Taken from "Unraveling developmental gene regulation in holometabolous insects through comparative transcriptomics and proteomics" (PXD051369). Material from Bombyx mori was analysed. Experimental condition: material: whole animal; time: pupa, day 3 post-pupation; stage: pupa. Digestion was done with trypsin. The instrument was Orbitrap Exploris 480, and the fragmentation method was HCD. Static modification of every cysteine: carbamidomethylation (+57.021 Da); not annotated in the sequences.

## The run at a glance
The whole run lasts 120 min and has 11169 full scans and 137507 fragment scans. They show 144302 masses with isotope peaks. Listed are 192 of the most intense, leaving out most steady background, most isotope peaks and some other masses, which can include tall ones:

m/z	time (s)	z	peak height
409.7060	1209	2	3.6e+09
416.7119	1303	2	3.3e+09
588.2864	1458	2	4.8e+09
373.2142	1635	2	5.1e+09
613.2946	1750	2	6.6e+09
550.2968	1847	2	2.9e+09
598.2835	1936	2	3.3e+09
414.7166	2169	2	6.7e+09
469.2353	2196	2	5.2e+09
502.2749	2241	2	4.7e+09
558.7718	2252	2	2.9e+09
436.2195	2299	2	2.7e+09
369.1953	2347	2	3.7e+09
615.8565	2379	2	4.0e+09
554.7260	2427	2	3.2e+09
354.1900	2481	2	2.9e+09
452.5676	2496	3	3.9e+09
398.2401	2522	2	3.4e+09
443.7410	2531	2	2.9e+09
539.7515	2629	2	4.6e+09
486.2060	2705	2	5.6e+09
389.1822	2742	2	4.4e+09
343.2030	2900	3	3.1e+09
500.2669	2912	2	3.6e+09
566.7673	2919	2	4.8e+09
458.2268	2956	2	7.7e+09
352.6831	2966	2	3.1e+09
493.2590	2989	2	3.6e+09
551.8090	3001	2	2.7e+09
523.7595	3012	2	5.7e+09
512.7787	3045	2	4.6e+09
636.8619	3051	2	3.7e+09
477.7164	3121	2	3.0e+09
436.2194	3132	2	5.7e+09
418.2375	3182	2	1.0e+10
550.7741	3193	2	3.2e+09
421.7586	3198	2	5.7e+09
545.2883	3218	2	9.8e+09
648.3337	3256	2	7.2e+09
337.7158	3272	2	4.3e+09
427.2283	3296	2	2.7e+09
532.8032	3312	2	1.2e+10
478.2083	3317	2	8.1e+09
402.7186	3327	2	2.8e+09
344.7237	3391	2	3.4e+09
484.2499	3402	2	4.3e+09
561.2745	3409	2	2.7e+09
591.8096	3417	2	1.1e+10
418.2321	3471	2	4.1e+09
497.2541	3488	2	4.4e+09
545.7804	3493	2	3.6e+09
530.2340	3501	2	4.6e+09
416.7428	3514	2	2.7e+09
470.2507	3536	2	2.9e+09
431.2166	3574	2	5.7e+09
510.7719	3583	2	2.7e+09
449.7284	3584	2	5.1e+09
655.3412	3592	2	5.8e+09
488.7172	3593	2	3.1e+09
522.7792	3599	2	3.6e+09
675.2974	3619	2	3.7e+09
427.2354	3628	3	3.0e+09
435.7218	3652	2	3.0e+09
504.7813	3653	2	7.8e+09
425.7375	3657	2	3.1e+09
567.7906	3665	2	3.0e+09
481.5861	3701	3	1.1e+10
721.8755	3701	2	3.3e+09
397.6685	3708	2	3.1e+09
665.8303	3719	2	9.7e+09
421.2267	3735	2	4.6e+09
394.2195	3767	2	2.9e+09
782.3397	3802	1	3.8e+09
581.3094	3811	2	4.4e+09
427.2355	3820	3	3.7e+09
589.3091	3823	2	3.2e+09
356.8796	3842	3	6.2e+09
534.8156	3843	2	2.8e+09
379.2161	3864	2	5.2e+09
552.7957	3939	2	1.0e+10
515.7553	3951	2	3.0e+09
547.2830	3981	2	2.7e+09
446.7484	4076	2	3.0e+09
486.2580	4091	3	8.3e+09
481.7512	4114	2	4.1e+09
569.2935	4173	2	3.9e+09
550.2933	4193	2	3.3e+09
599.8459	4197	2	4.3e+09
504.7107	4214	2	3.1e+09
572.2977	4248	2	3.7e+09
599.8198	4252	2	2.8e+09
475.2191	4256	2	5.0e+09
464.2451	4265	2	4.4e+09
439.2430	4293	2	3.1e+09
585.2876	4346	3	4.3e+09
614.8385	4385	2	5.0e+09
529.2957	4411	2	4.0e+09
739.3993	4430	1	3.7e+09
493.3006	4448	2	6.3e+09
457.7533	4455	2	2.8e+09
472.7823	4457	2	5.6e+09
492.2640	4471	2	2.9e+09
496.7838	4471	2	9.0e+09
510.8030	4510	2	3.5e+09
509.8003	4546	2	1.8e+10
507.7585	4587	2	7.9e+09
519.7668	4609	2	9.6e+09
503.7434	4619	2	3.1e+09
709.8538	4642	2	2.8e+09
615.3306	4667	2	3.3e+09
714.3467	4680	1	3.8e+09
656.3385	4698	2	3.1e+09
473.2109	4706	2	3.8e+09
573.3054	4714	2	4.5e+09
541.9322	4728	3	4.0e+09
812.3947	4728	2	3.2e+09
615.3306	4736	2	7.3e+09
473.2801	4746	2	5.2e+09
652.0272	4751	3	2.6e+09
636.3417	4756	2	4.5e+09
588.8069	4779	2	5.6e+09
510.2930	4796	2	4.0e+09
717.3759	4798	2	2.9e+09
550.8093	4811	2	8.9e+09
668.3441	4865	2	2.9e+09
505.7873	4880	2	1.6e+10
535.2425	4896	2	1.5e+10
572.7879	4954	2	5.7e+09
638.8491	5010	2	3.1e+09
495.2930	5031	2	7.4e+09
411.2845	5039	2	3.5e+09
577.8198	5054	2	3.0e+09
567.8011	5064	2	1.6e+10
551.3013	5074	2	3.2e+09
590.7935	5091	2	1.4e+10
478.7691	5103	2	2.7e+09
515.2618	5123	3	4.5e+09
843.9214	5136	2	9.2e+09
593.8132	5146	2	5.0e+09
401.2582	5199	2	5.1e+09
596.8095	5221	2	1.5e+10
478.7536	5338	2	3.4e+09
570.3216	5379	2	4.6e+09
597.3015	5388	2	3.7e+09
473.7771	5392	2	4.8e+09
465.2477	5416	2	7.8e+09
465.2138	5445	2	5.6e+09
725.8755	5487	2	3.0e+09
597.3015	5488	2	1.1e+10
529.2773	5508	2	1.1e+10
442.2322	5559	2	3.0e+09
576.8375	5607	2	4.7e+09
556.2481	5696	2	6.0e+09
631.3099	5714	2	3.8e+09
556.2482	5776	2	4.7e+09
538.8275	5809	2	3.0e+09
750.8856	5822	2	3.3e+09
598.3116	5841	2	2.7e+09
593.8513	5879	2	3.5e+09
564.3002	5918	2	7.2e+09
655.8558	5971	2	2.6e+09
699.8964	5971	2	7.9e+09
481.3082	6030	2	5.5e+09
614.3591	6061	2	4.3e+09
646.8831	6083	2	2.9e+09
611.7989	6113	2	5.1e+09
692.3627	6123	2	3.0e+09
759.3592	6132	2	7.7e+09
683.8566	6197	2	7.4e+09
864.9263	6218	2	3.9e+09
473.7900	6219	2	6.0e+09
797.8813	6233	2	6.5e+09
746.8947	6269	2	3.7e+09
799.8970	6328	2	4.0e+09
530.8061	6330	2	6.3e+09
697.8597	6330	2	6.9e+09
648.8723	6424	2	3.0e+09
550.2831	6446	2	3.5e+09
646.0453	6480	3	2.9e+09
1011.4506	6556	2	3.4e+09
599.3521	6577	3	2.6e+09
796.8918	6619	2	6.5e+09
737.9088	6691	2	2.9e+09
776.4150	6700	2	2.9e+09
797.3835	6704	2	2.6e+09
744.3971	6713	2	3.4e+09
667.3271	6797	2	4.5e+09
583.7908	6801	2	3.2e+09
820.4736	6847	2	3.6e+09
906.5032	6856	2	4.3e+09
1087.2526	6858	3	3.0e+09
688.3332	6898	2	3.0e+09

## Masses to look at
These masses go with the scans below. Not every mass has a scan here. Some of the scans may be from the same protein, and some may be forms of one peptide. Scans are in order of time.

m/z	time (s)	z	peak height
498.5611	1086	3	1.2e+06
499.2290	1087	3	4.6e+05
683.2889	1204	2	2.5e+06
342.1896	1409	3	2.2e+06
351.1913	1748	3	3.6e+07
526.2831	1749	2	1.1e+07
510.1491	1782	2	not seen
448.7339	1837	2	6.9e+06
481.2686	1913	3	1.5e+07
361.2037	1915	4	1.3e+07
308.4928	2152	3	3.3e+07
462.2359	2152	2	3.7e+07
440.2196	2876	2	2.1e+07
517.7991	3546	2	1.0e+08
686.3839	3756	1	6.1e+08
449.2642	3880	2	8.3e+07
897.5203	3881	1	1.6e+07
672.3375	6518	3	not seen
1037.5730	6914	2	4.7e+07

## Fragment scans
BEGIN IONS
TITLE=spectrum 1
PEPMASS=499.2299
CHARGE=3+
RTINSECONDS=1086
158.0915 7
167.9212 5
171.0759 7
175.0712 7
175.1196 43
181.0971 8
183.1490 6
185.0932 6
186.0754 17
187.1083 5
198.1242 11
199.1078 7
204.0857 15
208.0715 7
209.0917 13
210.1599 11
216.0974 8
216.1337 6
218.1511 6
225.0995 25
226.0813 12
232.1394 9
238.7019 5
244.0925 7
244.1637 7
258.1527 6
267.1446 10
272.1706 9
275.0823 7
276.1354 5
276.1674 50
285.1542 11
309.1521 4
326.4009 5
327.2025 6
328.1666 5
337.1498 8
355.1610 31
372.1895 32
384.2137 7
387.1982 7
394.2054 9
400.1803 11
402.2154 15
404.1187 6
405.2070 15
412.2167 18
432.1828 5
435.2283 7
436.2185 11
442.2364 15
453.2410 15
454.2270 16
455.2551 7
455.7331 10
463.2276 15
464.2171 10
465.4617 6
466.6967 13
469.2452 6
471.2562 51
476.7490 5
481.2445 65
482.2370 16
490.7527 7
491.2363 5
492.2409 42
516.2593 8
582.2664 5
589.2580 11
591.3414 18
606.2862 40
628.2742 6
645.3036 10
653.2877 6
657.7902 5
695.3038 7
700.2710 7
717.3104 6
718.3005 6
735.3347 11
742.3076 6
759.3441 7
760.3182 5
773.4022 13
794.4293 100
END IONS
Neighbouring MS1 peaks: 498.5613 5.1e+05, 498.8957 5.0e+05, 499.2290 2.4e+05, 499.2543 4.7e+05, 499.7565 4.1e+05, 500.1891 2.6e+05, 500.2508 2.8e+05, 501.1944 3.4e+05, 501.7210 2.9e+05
Annotated peaks: y1 (175.12); y2 (276.17); y3 (405.21); y4 (492.24); y5 (606.29); y6 (735.33); b3 (402.22); b4 (516.26); b5 (645.30); b6 (759.34); y1-NH3 (158.09); y2-H2O (258.15); y3-H2O (387.20); y5-NH3 (589.26); y6-H2O (717.31); y6-NH3 (718.30); b3-H2O (384.21); b5-NH3 (628.27); b6-NH3 (742.31)
Best candidate: KLCNENENSETR as its M+2 isotope (very high)

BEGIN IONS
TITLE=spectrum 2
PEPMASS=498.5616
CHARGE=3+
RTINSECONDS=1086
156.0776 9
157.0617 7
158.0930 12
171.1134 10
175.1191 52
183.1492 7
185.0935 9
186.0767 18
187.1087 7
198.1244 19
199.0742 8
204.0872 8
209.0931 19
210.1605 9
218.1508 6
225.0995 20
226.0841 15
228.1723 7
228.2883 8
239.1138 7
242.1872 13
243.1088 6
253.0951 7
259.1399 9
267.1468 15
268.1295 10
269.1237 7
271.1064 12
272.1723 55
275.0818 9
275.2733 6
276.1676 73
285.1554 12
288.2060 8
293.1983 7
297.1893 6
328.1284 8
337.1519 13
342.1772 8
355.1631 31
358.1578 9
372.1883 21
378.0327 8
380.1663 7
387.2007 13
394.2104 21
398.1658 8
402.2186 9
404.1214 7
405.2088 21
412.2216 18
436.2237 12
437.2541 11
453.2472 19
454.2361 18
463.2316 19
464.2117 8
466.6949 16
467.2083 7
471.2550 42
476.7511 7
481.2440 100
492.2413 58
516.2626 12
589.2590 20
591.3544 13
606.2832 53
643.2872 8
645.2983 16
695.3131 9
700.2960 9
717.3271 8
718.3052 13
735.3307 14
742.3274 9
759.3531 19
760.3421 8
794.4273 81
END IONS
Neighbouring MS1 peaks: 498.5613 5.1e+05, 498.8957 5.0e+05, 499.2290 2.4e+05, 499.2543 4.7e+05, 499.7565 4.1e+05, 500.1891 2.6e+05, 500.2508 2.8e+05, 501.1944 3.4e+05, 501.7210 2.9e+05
Annotated peaks: y1 (175.12); y2 (276.17); y3 (405.21); y4 (492.24); y5 (606.28); y6 (735.33); b2 (242.19); b3 (402.22); b4 (516.26); b5 (645.30); b6 (759.35); y1-NH3 (158.09); y2-NH3 (259.14); y3-H2O (387.20); y5-NH3 (589.26); y6-H2O (717.33); y6-NH3 (718.31); b6-NH3 (742.33)
Best candidate: KLCNENENSETR (very high)

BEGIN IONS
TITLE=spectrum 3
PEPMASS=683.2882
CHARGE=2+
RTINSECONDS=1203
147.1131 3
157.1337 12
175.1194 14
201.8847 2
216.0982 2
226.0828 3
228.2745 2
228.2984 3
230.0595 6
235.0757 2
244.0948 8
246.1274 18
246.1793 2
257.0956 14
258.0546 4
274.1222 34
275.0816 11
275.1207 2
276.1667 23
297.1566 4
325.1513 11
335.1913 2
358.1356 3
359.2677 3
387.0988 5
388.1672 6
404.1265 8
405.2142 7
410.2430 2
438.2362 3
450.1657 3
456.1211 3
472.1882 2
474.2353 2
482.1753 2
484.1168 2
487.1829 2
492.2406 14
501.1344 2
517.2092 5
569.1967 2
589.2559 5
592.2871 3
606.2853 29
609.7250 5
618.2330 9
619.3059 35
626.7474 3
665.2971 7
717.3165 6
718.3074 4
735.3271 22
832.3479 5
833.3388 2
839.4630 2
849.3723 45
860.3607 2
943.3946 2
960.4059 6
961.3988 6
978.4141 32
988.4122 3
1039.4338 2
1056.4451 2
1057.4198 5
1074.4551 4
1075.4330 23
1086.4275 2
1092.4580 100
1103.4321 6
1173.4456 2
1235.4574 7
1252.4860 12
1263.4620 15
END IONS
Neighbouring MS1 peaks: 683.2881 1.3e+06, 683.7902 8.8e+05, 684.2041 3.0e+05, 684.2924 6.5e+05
Compared with scan 2, the neutral mass is about 128.10 Da lighter. Shared peaks include that scan's y1, y2, y3, y4, y5 and y6. Moved by the same mass: scan 2's b3 to 274.12 (b2 here), b4 to 388.17 (b3 here), b5 to 517.21 (b4 here).
Annotated peaks: y1 (175.12); y2 (276.17); y3 (405.21); y4 (492.24); y5 (606.29); y6 (735.33); y7 (849.37); y8 (978.41); y9 (1092.46); y10 (1252.49); y10²⁺ (626.75); b2 (274.12); b3 (388.17); b4 (517.21); y4-H2O (474.24); y5-NH3 (589.26); y6-H2O (717.32); y6-NH3 (718.31); y7-NH3 (832.35); y8-H2O (960.41); y9-H2O (1074.46); y9-NH3 (1075.43); y10-NH3 (1235.46); y10-NH3²⁺ (618.23); b10-H2O (1173.45); a2 (246.13); internal NE-CO (216.10); internal NE-H2O (226.08); internal NE (244.09); internal CN (275.08); internal NEN (358.14); internal CNE (404.13); internal NENE (487.18)
Best candidate: LCNENENSETR (very high)

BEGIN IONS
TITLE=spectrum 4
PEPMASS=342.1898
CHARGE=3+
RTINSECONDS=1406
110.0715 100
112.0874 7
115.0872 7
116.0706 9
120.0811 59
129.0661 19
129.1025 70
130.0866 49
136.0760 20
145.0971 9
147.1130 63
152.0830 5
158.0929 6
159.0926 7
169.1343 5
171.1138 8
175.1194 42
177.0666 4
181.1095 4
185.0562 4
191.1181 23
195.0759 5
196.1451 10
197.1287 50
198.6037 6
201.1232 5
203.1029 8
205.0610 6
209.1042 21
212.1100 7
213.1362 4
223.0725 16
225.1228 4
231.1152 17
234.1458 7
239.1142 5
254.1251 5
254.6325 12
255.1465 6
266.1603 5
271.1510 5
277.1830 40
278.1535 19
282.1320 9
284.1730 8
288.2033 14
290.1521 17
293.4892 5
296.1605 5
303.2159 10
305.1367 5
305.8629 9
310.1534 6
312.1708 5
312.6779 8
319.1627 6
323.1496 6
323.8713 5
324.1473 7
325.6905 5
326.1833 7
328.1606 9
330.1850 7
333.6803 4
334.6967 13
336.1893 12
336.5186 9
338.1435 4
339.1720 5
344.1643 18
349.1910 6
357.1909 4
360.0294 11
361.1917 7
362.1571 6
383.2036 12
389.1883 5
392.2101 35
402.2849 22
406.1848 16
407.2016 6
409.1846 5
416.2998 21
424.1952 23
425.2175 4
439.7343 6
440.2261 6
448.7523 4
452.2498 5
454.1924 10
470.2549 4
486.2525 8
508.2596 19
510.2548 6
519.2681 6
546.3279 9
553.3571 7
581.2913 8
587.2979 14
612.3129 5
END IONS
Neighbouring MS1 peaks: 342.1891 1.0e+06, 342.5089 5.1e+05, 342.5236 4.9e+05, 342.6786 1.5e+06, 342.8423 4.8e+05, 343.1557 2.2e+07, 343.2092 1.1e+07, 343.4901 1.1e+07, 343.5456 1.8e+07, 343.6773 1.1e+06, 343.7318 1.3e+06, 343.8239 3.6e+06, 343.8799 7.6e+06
Annotated peaks: y1 (147.11); y2 (303.22); y3 (416.30); y4 (553.36); y4²⁺ (277.18); y5²⁺ (334.70); y6²⁺ (392.21); y7²⁺ (448.75); b5²⁺ (305.14); y1-H2O (129.10); y1-NH3 (130.09); y5-H2O²⁺ (325.69); y5-NH3²⁺ (326.18); y6-H2O²⁺ (383.20); b2-NH3 (225.12); b4-H2O (454.19); precursor-H2O³⁺ (336.19); precursor-NH3³⁺ (336.52); imm H (110.07); imm R-NH3 (112.09)
Best candidate: QIDDHLRK (very high)

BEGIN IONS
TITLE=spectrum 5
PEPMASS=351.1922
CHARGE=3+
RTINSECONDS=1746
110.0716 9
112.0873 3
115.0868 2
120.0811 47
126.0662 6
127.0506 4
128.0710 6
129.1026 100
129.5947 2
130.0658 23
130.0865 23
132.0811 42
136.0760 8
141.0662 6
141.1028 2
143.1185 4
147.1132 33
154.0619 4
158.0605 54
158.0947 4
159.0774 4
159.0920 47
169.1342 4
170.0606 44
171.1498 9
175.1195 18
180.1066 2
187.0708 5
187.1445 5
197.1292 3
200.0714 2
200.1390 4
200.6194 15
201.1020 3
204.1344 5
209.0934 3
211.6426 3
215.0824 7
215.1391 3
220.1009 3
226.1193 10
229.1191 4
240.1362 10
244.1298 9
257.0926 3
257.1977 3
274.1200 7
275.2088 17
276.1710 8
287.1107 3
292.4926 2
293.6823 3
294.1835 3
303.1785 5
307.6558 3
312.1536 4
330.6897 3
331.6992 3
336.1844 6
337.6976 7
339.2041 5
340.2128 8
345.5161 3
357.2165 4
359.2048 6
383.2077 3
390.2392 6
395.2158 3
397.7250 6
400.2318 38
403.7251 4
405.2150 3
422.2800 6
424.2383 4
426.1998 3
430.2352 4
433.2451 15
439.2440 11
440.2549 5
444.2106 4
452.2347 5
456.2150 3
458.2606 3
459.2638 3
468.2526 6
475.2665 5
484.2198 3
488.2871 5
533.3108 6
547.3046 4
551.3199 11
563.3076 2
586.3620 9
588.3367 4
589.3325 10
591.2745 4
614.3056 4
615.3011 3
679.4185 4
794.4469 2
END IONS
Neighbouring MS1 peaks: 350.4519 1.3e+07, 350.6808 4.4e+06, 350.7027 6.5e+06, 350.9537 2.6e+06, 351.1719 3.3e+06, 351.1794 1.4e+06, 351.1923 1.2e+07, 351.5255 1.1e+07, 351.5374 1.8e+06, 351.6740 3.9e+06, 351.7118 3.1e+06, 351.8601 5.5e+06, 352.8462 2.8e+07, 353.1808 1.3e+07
Annotated peaks: y1 (147.11); y2 (275.21); y3 (422.28); y3²⁺ (211.64); y4 (551.32); y5 (679.42); y5²⁺ (340.21); y6 (794.45); y6²⁺ (397.73); y7²⁺ (433.25); y1-H2O (129.10); y1-NH3 (130.09); y2-H2O (257.20); y2-NH3²⁺ (129.59); y4-H2O (533.31); y5-NH3²⁺ (331.70); y7-H2O²⁺ (424.24); b4-NH3 (484.22); precursor-NH3³⁺ (345.52); internal KEF (405.22); internal ADKE (444.21); imm F (120.08); imm W (159.09)
Best candidate: WADKEFKK (very high)

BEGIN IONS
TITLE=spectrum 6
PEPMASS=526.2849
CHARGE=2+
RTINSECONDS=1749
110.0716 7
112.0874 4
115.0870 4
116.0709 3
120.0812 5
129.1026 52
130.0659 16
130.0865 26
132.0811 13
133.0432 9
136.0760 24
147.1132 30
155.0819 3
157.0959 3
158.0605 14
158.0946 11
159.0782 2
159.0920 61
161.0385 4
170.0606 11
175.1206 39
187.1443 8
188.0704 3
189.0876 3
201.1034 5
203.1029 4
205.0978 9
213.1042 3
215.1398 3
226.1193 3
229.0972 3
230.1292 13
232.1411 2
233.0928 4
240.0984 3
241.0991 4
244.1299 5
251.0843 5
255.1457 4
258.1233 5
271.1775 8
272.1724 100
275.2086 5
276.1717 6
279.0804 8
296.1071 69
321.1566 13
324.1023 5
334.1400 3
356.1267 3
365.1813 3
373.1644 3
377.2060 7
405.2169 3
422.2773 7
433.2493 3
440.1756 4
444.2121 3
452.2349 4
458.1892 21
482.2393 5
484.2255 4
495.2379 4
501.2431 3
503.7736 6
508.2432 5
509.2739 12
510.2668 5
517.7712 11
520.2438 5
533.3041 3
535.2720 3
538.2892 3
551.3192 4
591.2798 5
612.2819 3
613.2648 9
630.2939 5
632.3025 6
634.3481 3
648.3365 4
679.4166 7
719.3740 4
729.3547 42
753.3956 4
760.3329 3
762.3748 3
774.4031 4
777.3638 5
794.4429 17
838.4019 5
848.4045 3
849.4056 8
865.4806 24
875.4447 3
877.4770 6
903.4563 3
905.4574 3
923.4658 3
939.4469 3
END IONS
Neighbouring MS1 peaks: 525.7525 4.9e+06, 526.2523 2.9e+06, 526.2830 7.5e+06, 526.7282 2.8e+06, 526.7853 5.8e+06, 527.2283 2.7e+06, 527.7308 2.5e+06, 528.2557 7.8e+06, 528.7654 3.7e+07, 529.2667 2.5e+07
Same neutral mass as scan 5, at another charge and at about the same time. Shared peaks include scan 5's y1, y2, y3, y4, y5, y6 and y7²⁺.
Annotated peaks: y1 (147.11); y2 (275.21); y3 (422.28); y4 (551.32); y5 (679.42); y6 (794.44); y7 (865.48); y7²⁺ (433.25); b2 (258.12); b4 (501.24); b5 (630.29); b6 (777.36); b7 (905.46); y1-H2O (129.10); y1-NH3 (130.09); y4-H2O (533.30); b4-NH3 (484.23); b5-H2O (612.28); b5-NH3 (613.26); b6-NH3 (760.33); a2 (230.13); precursor-NH3²⁺ (517.77); internal KEF (405.22); internal ADKE (444.21); internal DKEF (520.24); imm F (120.08); imm W (159.09)
Best candidate: WADKEFKK (very high)

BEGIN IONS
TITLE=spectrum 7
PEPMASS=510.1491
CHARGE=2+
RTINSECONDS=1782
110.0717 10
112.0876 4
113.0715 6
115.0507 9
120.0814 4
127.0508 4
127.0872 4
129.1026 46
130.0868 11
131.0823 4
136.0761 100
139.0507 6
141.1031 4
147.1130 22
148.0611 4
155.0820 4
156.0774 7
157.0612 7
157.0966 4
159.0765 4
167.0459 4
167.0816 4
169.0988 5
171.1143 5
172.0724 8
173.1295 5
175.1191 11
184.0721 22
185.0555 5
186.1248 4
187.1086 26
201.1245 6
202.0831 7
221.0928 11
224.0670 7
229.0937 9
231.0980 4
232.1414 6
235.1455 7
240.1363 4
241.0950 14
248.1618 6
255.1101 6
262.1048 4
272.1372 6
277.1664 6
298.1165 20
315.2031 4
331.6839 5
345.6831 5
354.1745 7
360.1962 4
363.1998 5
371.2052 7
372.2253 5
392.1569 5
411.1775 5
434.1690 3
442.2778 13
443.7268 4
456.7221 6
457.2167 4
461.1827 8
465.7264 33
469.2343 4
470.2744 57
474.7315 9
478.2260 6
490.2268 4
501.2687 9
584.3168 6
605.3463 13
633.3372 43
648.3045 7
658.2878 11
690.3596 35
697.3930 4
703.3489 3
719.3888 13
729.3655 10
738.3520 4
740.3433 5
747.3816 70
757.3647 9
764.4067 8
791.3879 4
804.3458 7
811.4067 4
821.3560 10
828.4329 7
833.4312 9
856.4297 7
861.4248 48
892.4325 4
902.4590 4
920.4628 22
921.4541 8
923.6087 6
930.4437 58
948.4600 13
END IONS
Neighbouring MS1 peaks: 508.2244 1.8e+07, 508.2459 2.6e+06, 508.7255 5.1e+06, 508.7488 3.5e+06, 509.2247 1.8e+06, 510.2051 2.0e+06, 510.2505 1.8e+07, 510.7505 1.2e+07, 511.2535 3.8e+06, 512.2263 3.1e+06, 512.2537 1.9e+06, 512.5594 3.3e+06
Annotated peaks: none
Best candidate: not identified

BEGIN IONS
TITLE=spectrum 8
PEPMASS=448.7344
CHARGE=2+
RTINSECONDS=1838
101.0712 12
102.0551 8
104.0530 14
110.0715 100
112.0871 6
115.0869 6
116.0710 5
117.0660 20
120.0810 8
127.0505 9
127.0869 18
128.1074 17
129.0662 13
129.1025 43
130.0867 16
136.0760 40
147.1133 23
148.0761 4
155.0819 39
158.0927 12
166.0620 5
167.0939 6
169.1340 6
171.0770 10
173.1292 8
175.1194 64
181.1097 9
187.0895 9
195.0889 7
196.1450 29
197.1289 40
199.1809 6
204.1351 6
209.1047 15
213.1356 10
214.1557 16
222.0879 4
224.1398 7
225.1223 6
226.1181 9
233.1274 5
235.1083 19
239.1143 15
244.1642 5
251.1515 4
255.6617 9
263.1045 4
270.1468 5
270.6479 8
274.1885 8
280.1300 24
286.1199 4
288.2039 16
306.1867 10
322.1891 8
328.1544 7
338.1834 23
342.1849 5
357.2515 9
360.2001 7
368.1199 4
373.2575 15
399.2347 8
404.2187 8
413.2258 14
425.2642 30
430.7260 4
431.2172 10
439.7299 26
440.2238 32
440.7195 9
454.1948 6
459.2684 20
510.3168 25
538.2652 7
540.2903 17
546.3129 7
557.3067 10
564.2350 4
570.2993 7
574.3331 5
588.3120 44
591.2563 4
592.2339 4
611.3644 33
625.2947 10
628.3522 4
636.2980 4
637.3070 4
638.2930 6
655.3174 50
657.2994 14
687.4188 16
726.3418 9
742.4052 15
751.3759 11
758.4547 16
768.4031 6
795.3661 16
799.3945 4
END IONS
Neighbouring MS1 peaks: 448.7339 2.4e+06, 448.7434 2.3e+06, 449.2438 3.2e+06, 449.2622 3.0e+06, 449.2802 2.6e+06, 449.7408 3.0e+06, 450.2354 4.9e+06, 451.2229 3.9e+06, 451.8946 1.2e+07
Against scan 4, this peptide measures about 128.09 Da lighter. Moved by the same mass, divided by the ion's charge: scan 4's y2 to 175.12 (y1 here), y3 to 288.20 (y2 here), y4 to 425.26 (y3 here), y5²⁺ to 270.65 (y4²⁺ here).
Annotated peaks: y1 (175.12); y2 (288.20); y3 (425.26); y4 (540.29); y4²⁺ (270.65); y5 (655.32); y6 (768.40); y1-NH3 (158.09); y5-H2O (637.31); y5-NH3 (638.29); y6-NH3 (751.38); b2-H2O (224.14); b2-NH3 (225.12); b4-H2O (454.19); b5-H2O (591.26); b5-NH3 (592.23); a1 (101.07); a2 (214.16); precursor-H2O²⁺ (439.73); precursor-NH3²⁺ (440.22); internal DDH (368.12); imm H (110.07); imm R-NH3 (112.09)
Best candidate: QIDDHLR (very high)
Further peaks fit a co-eluting peptide: HALQSALR, 2+, precursor 448.26. Ions: b2 (209.10); b3 (322.19); y5 (574.33); y6 (687.42); y7 (758.45)

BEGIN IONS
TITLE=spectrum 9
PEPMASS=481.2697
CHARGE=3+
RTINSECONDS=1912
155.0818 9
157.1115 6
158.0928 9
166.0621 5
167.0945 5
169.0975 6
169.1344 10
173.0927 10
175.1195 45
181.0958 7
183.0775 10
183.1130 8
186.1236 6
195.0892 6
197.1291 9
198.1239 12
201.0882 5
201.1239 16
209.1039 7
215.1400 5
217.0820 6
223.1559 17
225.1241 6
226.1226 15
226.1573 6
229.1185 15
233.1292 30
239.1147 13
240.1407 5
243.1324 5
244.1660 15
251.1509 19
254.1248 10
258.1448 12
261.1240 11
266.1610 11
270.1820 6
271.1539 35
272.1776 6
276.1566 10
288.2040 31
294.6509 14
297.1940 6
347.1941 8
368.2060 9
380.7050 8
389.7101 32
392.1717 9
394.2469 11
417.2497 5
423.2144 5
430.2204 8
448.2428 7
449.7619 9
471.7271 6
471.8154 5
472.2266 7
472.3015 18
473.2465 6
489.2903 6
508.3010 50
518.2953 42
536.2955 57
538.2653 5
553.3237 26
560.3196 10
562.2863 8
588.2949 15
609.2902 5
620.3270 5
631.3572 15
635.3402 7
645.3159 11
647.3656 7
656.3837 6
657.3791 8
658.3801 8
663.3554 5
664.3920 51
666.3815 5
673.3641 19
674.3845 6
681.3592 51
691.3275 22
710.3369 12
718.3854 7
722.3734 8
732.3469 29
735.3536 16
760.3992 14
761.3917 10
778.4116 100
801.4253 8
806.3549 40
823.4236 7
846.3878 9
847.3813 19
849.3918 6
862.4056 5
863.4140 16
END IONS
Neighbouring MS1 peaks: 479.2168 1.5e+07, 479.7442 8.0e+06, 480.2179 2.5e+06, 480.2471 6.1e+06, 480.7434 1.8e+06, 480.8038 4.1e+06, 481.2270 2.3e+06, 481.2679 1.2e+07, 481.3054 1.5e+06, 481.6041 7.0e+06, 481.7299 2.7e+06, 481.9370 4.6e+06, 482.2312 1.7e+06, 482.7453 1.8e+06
Annotated peaks: y1 (175.12); y2 (288.20); y3 (417.25); y4 (518.30); y5 (681.36); y6 (778.41); y6²⁺ (389.71); b2 (271.15); b3 (368.21); b5 (536.30); b6 (664.39); y1-NH3 (158.09); y6-H2O (760.40); y6-NH3 (761.39); y6-H2O²⁺ (380.71); b2-NH3 (254.12); b6-NH3 (647.37); a5 (508.30); internal PAK (297.19); internal PPAK (394.25)
Best candidate: RNPPAKPYTEIR (very high)

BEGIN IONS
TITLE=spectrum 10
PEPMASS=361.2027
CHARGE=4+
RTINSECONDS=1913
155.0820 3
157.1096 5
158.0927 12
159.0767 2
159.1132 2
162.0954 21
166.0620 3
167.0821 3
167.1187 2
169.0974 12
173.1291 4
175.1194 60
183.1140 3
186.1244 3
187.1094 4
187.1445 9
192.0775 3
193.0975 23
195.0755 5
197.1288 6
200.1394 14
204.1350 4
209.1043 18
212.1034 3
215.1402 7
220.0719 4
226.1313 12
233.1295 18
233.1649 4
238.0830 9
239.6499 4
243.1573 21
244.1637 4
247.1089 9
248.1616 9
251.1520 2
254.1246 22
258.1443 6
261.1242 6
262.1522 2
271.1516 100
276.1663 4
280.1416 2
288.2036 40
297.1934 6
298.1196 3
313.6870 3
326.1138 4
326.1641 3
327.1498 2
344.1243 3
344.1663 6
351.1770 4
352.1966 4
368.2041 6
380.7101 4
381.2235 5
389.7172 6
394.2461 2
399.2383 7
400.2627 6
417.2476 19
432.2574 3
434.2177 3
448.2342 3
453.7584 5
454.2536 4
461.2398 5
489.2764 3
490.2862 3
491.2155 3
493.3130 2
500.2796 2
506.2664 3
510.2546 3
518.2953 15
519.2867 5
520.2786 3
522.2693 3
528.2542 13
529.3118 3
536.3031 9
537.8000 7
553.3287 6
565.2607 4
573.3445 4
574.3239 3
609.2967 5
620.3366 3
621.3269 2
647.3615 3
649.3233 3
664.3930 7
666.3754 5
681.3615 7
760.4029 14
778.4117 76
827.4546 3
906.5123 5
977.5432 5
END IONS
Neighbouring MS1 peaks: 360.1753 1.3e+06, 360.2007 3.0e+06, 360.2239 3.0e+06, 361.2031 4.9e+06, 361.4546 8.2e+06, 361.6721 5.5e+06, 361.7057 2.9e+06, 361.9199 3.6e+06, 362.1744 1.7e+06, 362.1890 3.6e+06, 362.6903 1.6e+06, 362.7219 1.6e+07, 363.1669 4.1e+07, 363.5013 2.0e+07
The same neutral mass as scan 9, at another charge and at about the same time. Recurring here: that scan's b5, b6, y1, y2, y3, y4, y5 and y6.
Annotated peaks: y1 (175.12); y2 (288.20); y3 (417.25); y4 (518.30); y5 (681.36); y6 (778.41); y7 (906.51); y7²⁺ (453.76); y8 (977.54); y8²⁺ (489.28); y9²⁺ (537.80); b2 (271.15); b3 (368.20); b4²⁺ (233.13); b5 (536.30); b6 (664.39); b7²⁺ (381.22); y1-H2O (157.11); y1-NH3 (158.09); y3-H2O (399.24); y4-H2O (500.28); y6-H2O (760.40); y6-H2O²⁺ (380.71); b2-NH3 (254.12); b3-NH3 (351.18); b4-NH3 (448.23); b6-NH3 (647.36); a2 (243.16); internal PA (169.10); internal AK (200.14); internal NP (212.10); internal PY (261.12); internal PAK (297.19); internal PPAK (394.25); internal PYTE (491.22)
Best candidate: RNPPAKPYTEIR (very high)

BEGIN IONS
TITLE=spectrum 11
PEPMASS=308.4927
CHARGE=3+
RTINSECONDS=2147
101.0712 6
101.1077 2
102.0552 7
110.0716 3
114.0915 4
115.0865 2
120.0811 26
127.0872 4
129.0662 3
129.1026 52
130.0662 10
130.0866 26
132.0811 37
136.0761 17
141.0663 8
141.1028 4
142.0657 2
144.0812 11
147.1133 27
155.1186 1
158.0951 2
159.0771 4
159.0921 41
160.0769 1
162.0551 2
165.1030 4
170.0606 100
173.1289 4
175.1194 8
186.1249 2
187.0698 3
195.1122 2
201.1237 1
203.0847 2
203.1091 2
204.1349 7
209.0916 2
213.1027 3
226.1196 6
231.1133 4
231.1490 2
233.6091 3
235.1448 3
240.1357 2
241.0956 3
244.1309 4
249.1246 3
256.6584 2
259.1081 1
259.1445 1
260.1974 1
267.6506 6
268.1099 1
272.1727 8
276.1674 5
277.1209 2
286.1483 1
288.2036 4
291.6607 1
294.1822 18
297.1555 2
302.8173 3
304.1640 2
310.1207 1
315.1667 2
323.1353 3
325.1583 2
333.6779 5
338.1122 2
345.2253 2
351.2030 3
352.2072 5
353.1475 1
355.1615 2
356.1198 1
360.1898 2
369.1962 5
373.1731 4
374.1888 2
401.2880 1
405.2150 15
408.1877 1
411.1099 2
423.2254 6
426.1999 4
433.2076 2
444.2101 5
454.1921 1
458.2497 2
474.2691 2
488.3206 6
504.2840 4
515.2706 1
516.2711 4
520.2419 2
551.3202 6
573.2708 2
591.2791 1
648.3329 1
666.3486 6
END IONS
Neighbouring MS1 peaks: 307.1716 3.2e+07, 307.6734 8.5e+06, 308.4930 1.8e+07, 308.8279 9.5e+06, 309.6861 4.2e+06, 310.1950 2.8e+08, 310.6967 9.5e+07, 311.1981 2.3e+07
Against scan 5, the neutral mass is about 128.10 Da lighter. Shared peaks include that scan's y1. Shifted by that mass, divided by the ion's charge: scan 5's y3 to 294.18 (y2 here), y4 to 423.23 (y3 here), y5 to 551.32 (y4 here), y5²⁺ to 276.17 (y4²⁺ here), y6 to 666.35 (y5 here).
Annotated peaks: y1 (147.11); y2 (294.18); y3 (423.23); y4 (551.32); y4²⁺ (276.17); y5 (666.35); y5²⁺ (333.68); y6²⁺ (369.20); y1-H2O (129.10); y1-NH3 (130.09); y3-H2O (405.22); y3-H2O²⁺ (203.11); y4-NH3²⁺ (267.65); y5-H2O (648.33); y6-H2O²⁺ (360.19); precursor-NH3³⁺ (302.82); internal ADK (315.17); internal DKE-H2O (355.16); internal DKE (373.17); internal ADKE (444.21); internal DKEF (520.24); imm K (101.11); imm E (102.06); imm F (120.08); imm W (159.09)
Best candidate: WADKEFK (very high)

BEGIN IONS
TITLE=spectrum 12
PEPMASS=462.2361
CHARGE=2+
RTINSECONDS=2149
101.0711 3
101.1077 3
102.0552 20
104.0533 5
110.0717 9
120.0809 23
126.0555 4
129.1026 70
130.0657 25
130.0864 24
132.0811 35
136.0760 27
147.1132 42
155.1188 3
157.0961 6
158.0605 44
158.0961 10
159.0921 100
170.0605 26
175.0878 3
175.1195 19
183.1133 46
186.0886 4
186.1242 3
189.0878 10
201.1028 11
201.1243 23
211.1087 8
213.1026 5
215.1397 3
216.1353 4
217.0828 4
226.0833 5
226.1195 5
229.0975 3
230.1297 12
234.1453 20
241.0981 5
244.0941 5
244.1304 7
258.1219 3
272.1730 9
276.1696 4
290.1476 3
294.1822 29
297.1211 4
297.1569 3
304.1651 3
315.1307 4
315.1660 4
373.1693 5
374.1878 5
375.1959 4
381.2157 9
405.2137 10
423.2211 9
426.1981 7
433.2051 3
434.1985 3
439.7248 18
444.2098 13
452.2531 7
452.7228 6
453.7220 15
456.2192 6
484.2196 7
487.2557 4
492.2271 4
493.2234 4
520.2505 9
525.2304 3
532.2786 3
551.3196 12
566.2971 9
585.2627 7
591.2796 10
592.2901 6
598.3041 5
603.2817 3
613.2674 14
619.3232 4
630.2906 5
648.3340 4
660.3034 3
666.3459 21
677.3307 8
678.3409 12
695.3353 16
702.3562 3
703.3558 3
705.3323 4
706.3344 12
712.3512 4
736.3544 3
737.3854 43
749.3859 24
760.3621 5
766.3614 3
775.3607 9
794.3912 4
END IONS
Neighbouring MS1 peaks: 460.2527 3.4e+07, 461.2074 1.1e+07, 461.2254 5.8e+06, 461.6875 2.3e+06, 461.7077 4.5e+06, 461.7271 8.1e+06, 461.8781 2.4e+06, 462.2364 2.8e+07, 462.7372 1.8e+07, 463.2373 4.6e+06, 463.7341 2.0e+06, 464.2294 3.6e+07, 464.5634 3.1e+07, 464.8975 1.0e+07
Same neutral mass as scan 11, at another charge and at about the same time. Shared peaks include scan 11's y1, y2, y3, y4 and y5.
Annotated peaks: y1 (147.11); y2 (294.18); y3 (423.22); y4 (551.32); y5 (666.35); y6 (737.39); b2 (258.12); b5 (630.29); y1-H2O (129.10); y1-NH3 (130.09); y2-H2O (276.17); y3-H2O (405.21); y5-H2O (648.33); b4-NH3 (484.22); b5-NH3 (613.27); a2 (230.13); precursor-NH3²⁺ (453.72); internal ADK (315.17); internal ADKE (444.21); imm K (101.11); imm E (102.06); imm F (120.08); imm W (159.09)
Best candidate: WADKEFK (very high)

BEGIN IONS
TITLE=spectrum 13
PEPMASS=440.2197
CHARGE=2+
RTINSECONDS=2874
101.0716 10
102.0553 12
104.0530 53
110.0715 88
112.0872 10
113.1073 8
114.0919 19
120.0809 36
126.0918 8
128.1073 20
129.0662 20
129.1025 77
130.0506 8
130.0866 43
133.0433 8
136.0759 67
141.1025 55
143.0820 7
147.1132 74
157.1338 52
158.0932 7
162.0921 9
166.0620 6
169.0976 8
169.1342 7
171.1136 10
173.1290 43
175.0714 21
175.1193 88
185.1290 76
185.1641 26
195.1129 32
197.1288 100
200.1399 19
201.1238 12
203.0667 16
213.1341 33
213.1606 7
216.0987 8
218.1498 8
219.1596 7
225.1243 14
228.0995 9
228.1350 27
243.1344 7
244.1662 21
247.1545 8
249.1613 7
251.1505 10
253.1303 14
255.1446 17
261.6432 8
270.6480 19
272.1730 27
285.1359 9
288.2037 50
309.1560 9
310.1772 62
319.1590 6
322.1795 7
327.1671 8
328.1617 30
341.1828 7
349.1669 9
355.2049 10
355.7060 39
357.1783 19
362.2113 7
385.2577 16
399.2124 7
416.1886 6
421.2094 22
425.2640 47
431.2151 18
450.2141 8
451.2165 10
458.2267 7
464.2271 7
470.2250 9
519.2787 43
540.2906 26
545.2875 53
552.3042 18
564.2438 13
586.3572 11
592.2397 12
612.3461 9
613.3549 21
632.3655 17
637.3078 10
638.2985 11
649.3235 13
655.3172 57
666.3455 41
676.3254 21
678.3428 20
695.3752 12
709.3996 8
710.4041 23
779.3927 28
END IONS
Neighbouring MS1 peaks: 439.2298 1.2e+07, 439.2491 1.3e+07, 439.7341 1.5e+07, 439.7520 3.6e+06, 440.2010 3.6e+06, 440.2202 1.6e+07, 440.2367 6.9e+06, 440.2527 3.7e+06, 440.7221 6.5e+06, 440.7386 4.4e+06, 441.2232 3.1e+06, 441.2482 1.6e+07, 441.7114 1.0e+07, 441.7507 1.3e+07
Against scan 8, this peptide measures about 17.03 Da lighter. The peaks in common include that scan's y1, y2, y3, y4, y4²⁺ and y5.
Annotated peaks: y1 (175.12); y2 (288.20); y3 (425.26); y4 (540.29); y4²⁺ (270.65); y5 (655.32); y5²⁺ (328.16); b2 (225.12); b5 (592.24); y1-NH3 (158.09); y4-H2O²⁺ (261.64); y5-H2O (637.31); y5-H2O²⁺ (319.16); a2 (197.13); a5 (564.24); precursor-H2O²⁺ (431.22); imm Q (101.07); imm H (110.07); imm R-NH3 (112.09)
Best candidate: (-17.03)-QIDDHLR (very high)

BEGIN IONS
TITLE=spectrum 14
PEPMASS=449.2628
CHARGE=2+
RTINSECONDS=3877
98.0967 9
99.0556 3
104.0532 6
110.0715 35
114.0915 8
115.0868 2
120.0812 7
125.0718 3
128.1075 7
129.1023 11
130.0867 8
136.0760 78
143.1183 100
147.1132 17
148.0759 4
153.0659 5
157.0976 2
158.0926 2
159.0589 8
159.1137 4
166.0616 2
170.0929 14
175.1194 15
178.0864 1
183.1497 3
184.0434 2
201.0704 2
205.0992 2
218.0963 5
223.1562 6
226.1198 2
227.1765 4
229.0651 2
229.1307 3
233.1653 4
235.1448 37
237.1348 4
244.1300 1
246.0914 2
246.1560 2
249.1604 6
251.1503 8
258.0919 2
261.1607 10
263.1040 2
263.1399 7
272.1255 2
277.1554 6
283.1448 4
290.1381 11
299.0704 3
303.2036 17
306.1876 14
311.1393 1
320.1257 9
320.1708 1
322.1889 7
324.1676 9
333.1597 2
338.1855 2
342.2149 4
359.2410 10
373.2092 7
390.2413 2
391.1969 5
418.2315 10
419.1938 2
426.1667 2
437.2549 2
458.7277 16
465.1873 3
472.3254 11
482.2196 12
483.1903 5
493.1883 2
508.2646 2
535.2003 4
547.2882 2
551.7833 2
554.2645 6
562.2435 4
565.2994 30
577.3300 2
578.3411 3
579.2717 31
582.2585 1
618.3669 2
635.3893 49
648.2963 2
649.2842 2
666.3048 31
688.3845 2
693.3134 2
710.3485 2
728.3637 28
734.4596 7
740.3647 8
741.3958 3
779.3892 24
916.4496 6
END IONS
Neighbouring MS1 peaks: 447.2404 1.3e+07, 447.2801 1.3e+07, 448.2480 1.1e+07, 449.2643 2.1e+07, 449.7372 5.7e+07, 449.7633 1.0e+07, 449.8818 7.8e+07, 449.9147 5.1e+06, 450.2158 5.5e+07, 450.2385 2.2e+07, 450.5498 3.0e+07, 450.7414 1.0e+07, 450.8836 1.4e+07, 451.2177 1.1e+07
Annotated peaks: y1 (175.12); y2 (246.16); y3 (359.24); y4 (472.33); y5 (635.39); y6 (734.46); b2 (263.14); y1-NH3 (158.09); y2-NH3 (229.13); y3-NH3 (342.21); y5-NH3 (618.37); a2 (235.14); internal YII (390.24); imm Y (136.08)
Best candidate: YVYIIAR (very high)

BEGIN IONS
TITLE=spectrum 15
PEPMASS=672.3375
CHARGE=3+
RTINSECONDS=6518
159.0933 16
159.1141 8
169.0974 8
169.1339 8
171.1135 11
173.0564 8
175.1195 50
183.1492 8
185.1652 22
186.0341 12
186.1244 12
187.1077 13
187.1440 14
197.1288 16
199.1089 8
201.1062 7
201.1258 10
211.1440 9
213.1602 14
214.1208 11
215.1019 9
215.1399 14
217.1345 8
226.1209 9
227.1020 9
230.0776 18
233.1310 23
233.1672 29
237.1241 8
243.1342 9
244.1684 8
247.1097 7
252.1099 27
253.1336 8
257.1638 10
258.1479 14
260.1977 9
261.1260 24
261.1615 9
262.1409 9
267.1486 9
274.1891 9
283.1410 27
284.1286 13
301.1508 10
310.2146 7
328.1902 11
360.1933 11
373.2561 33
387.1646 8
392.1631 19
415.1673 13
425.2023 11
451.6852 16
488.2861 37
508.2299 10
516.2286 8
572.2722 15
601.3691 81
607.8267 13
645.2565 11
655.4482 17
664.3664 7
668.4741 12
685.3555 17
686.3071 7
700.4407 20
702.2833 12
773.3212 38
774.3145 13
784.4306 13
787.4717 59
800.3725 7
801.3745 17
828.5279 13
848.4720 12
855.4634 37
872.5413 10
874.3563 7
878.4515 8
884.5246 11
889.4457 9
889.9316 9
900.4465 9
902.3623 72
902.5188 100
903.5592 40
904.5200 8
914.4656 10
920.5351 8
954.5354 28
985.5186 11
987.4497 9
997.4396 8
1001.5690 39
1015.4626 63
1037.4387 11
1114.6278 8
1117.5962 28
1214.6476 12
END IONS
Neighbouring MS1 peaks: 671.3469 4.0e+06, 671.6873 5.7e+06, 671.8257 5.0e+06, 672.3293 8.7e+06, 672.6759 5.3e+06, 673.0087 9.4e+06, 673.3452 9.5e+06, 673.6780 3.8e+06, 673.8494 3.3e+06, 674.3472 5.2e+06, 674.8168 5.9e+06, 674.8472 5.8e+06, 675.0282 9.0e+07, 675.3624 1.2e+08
Annotated peaks: none
Best candidate: unidentified

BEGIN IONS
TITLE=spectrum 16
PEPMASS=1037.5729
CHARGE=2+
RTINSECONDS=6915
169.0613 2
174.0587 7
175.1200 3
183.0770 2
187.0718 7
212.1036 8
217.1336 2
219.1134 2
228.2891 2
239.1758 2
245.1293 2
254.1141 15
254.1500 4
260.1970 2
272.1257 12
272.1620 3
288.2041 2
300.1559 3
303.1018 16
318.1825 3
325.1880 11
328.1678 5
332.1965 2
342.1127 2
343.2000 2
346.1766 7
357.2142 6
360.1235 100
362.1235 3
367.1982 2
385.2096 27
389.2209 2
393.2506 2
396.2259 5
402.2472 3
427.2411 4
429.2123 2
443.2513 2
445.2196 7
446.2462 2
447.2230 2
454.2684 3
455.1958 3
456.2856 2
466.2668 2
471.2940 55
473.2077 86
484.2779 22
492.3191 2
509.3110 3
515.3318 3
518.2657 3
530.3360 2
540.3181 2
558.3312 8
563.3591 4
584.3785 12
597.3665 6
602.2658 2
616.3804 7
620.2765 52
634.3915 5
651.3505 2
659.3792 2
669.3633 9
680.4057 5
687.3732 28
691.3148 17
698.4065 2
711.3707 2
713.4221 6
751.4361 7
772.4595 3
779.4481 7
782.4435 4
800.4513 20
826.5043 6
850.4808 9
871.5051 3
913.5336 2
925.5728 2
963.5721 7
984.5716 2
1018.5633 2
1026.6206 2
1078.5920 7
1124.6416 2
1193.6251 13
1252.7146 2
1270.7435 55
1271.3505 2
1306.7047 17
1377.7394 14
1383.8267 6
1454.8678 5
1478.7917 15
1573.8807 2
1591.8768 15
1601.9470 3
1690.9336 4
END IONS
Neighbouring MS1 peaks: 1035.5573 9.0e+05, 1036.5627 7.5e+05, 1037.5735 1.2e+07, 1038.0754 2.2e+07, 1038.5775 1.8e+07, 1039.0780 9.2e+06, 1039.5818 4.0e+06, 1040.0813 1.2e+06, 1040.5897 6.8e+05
Annotated peaks: y2 (260.20); y4 (471.29); y5 (584.38); y6 (713.42); y7 (826.50); y8 (925.57); y9 (1026.62); y11 (1270.74); y12 (1383.83); y13 (1454.87); y14 (1601.95); b1 (174.06); b2 (303.10); b3 (360.12); b4 (473.21); b5 (620.28); b6 (691.31); y3-NH3 (357.21); y4-NH3 (454.27); b3-H2O (342.11); b4-H2O (455.20); b5-H2O (602.27); internal EG-H2O (169.06); internal EG (187.07); internal PN (212.10); internal PF-CO (217.13); internal FA (219.11); internal PF (245.13); internal EGL (300.16); internal GLF (318.18); internal IPN (325.19); internal PFT-H2O (328.17); internal LFA (332.20); internal PFT (346.18); internal GLFA (389.22); internal TVLE (443.25); internal EGLF (447.22); internal PFTVL (558.33); internal PFTVLE (687.37)
Best candidate: (+42.01)-MEGLFAIPFTVLEIPNIK (very high)

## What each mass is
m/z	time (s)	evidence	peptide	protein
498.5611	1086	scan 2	KLCNENENSETR	Uncharacterized protein (A0A8R2AS30)
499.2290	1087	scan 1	KLCNENENSETR as its M+2 isotope	Uncharacterized protein (A0A8R2AS30)
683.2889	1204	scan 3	LCNENENSETR	Uncharacterized protein (A0A8R2AS30)
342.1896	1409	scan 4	QIDDHLRK	Uncharacterized protein (A0A8R2AS30)
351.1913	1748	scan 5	WADKEFKK	S23
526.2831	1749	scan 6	WADKEFKK	S23
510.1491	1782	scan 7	unknown	-
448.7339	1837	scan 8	QIDDHLR	Uncharacterized protein (A0A8R2AS30)
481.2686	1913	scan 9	RNPPAKPYTEIR	Uncharacterized protein (A0A8R2AS30)
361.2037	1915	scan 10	RNPPAKPYTEIR	Uncharacterized protein (A0A8R2AS30)
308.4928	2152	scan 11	WADKEFK	S23
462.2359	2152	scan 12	WADKEFK	S23
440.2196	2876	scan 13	(-17.03)-QIDDHLR	Uncharacterized protein (A0A8R2AS30)
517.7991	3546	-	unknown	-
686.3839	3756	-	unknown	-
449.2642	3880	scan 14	YVYIIAR	Uncharacterized protein (A0A8R2AS30)
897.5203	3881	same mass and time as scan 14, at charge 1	YVYIIAR	Uncharacterized protein (A0A8R2AS30)
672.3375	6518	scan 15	unknown	-
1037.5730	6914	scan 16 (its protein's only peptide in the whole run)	(+42.01)-MEGLFAIPFTVLEIPNIK	Oligosaccharyltransferase complex subunit (A0A8R2AMD1) (rests on one peptide)

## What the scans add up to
- Scans 1, 2, 3, 4, 8, 9, 10, 13 and 14: 6 peptides of Uncharacterized protein (101744156, A0A8R2AS30). These scans cover residues 73-91 and 121-139 of its 243 residues.
- Scans 5, 6, 11 and 12: 2 peptides of Small ribosomal subunit protein uS12 (S23, Q66SV4). These scans cover residues 22-29 of its 143 residues.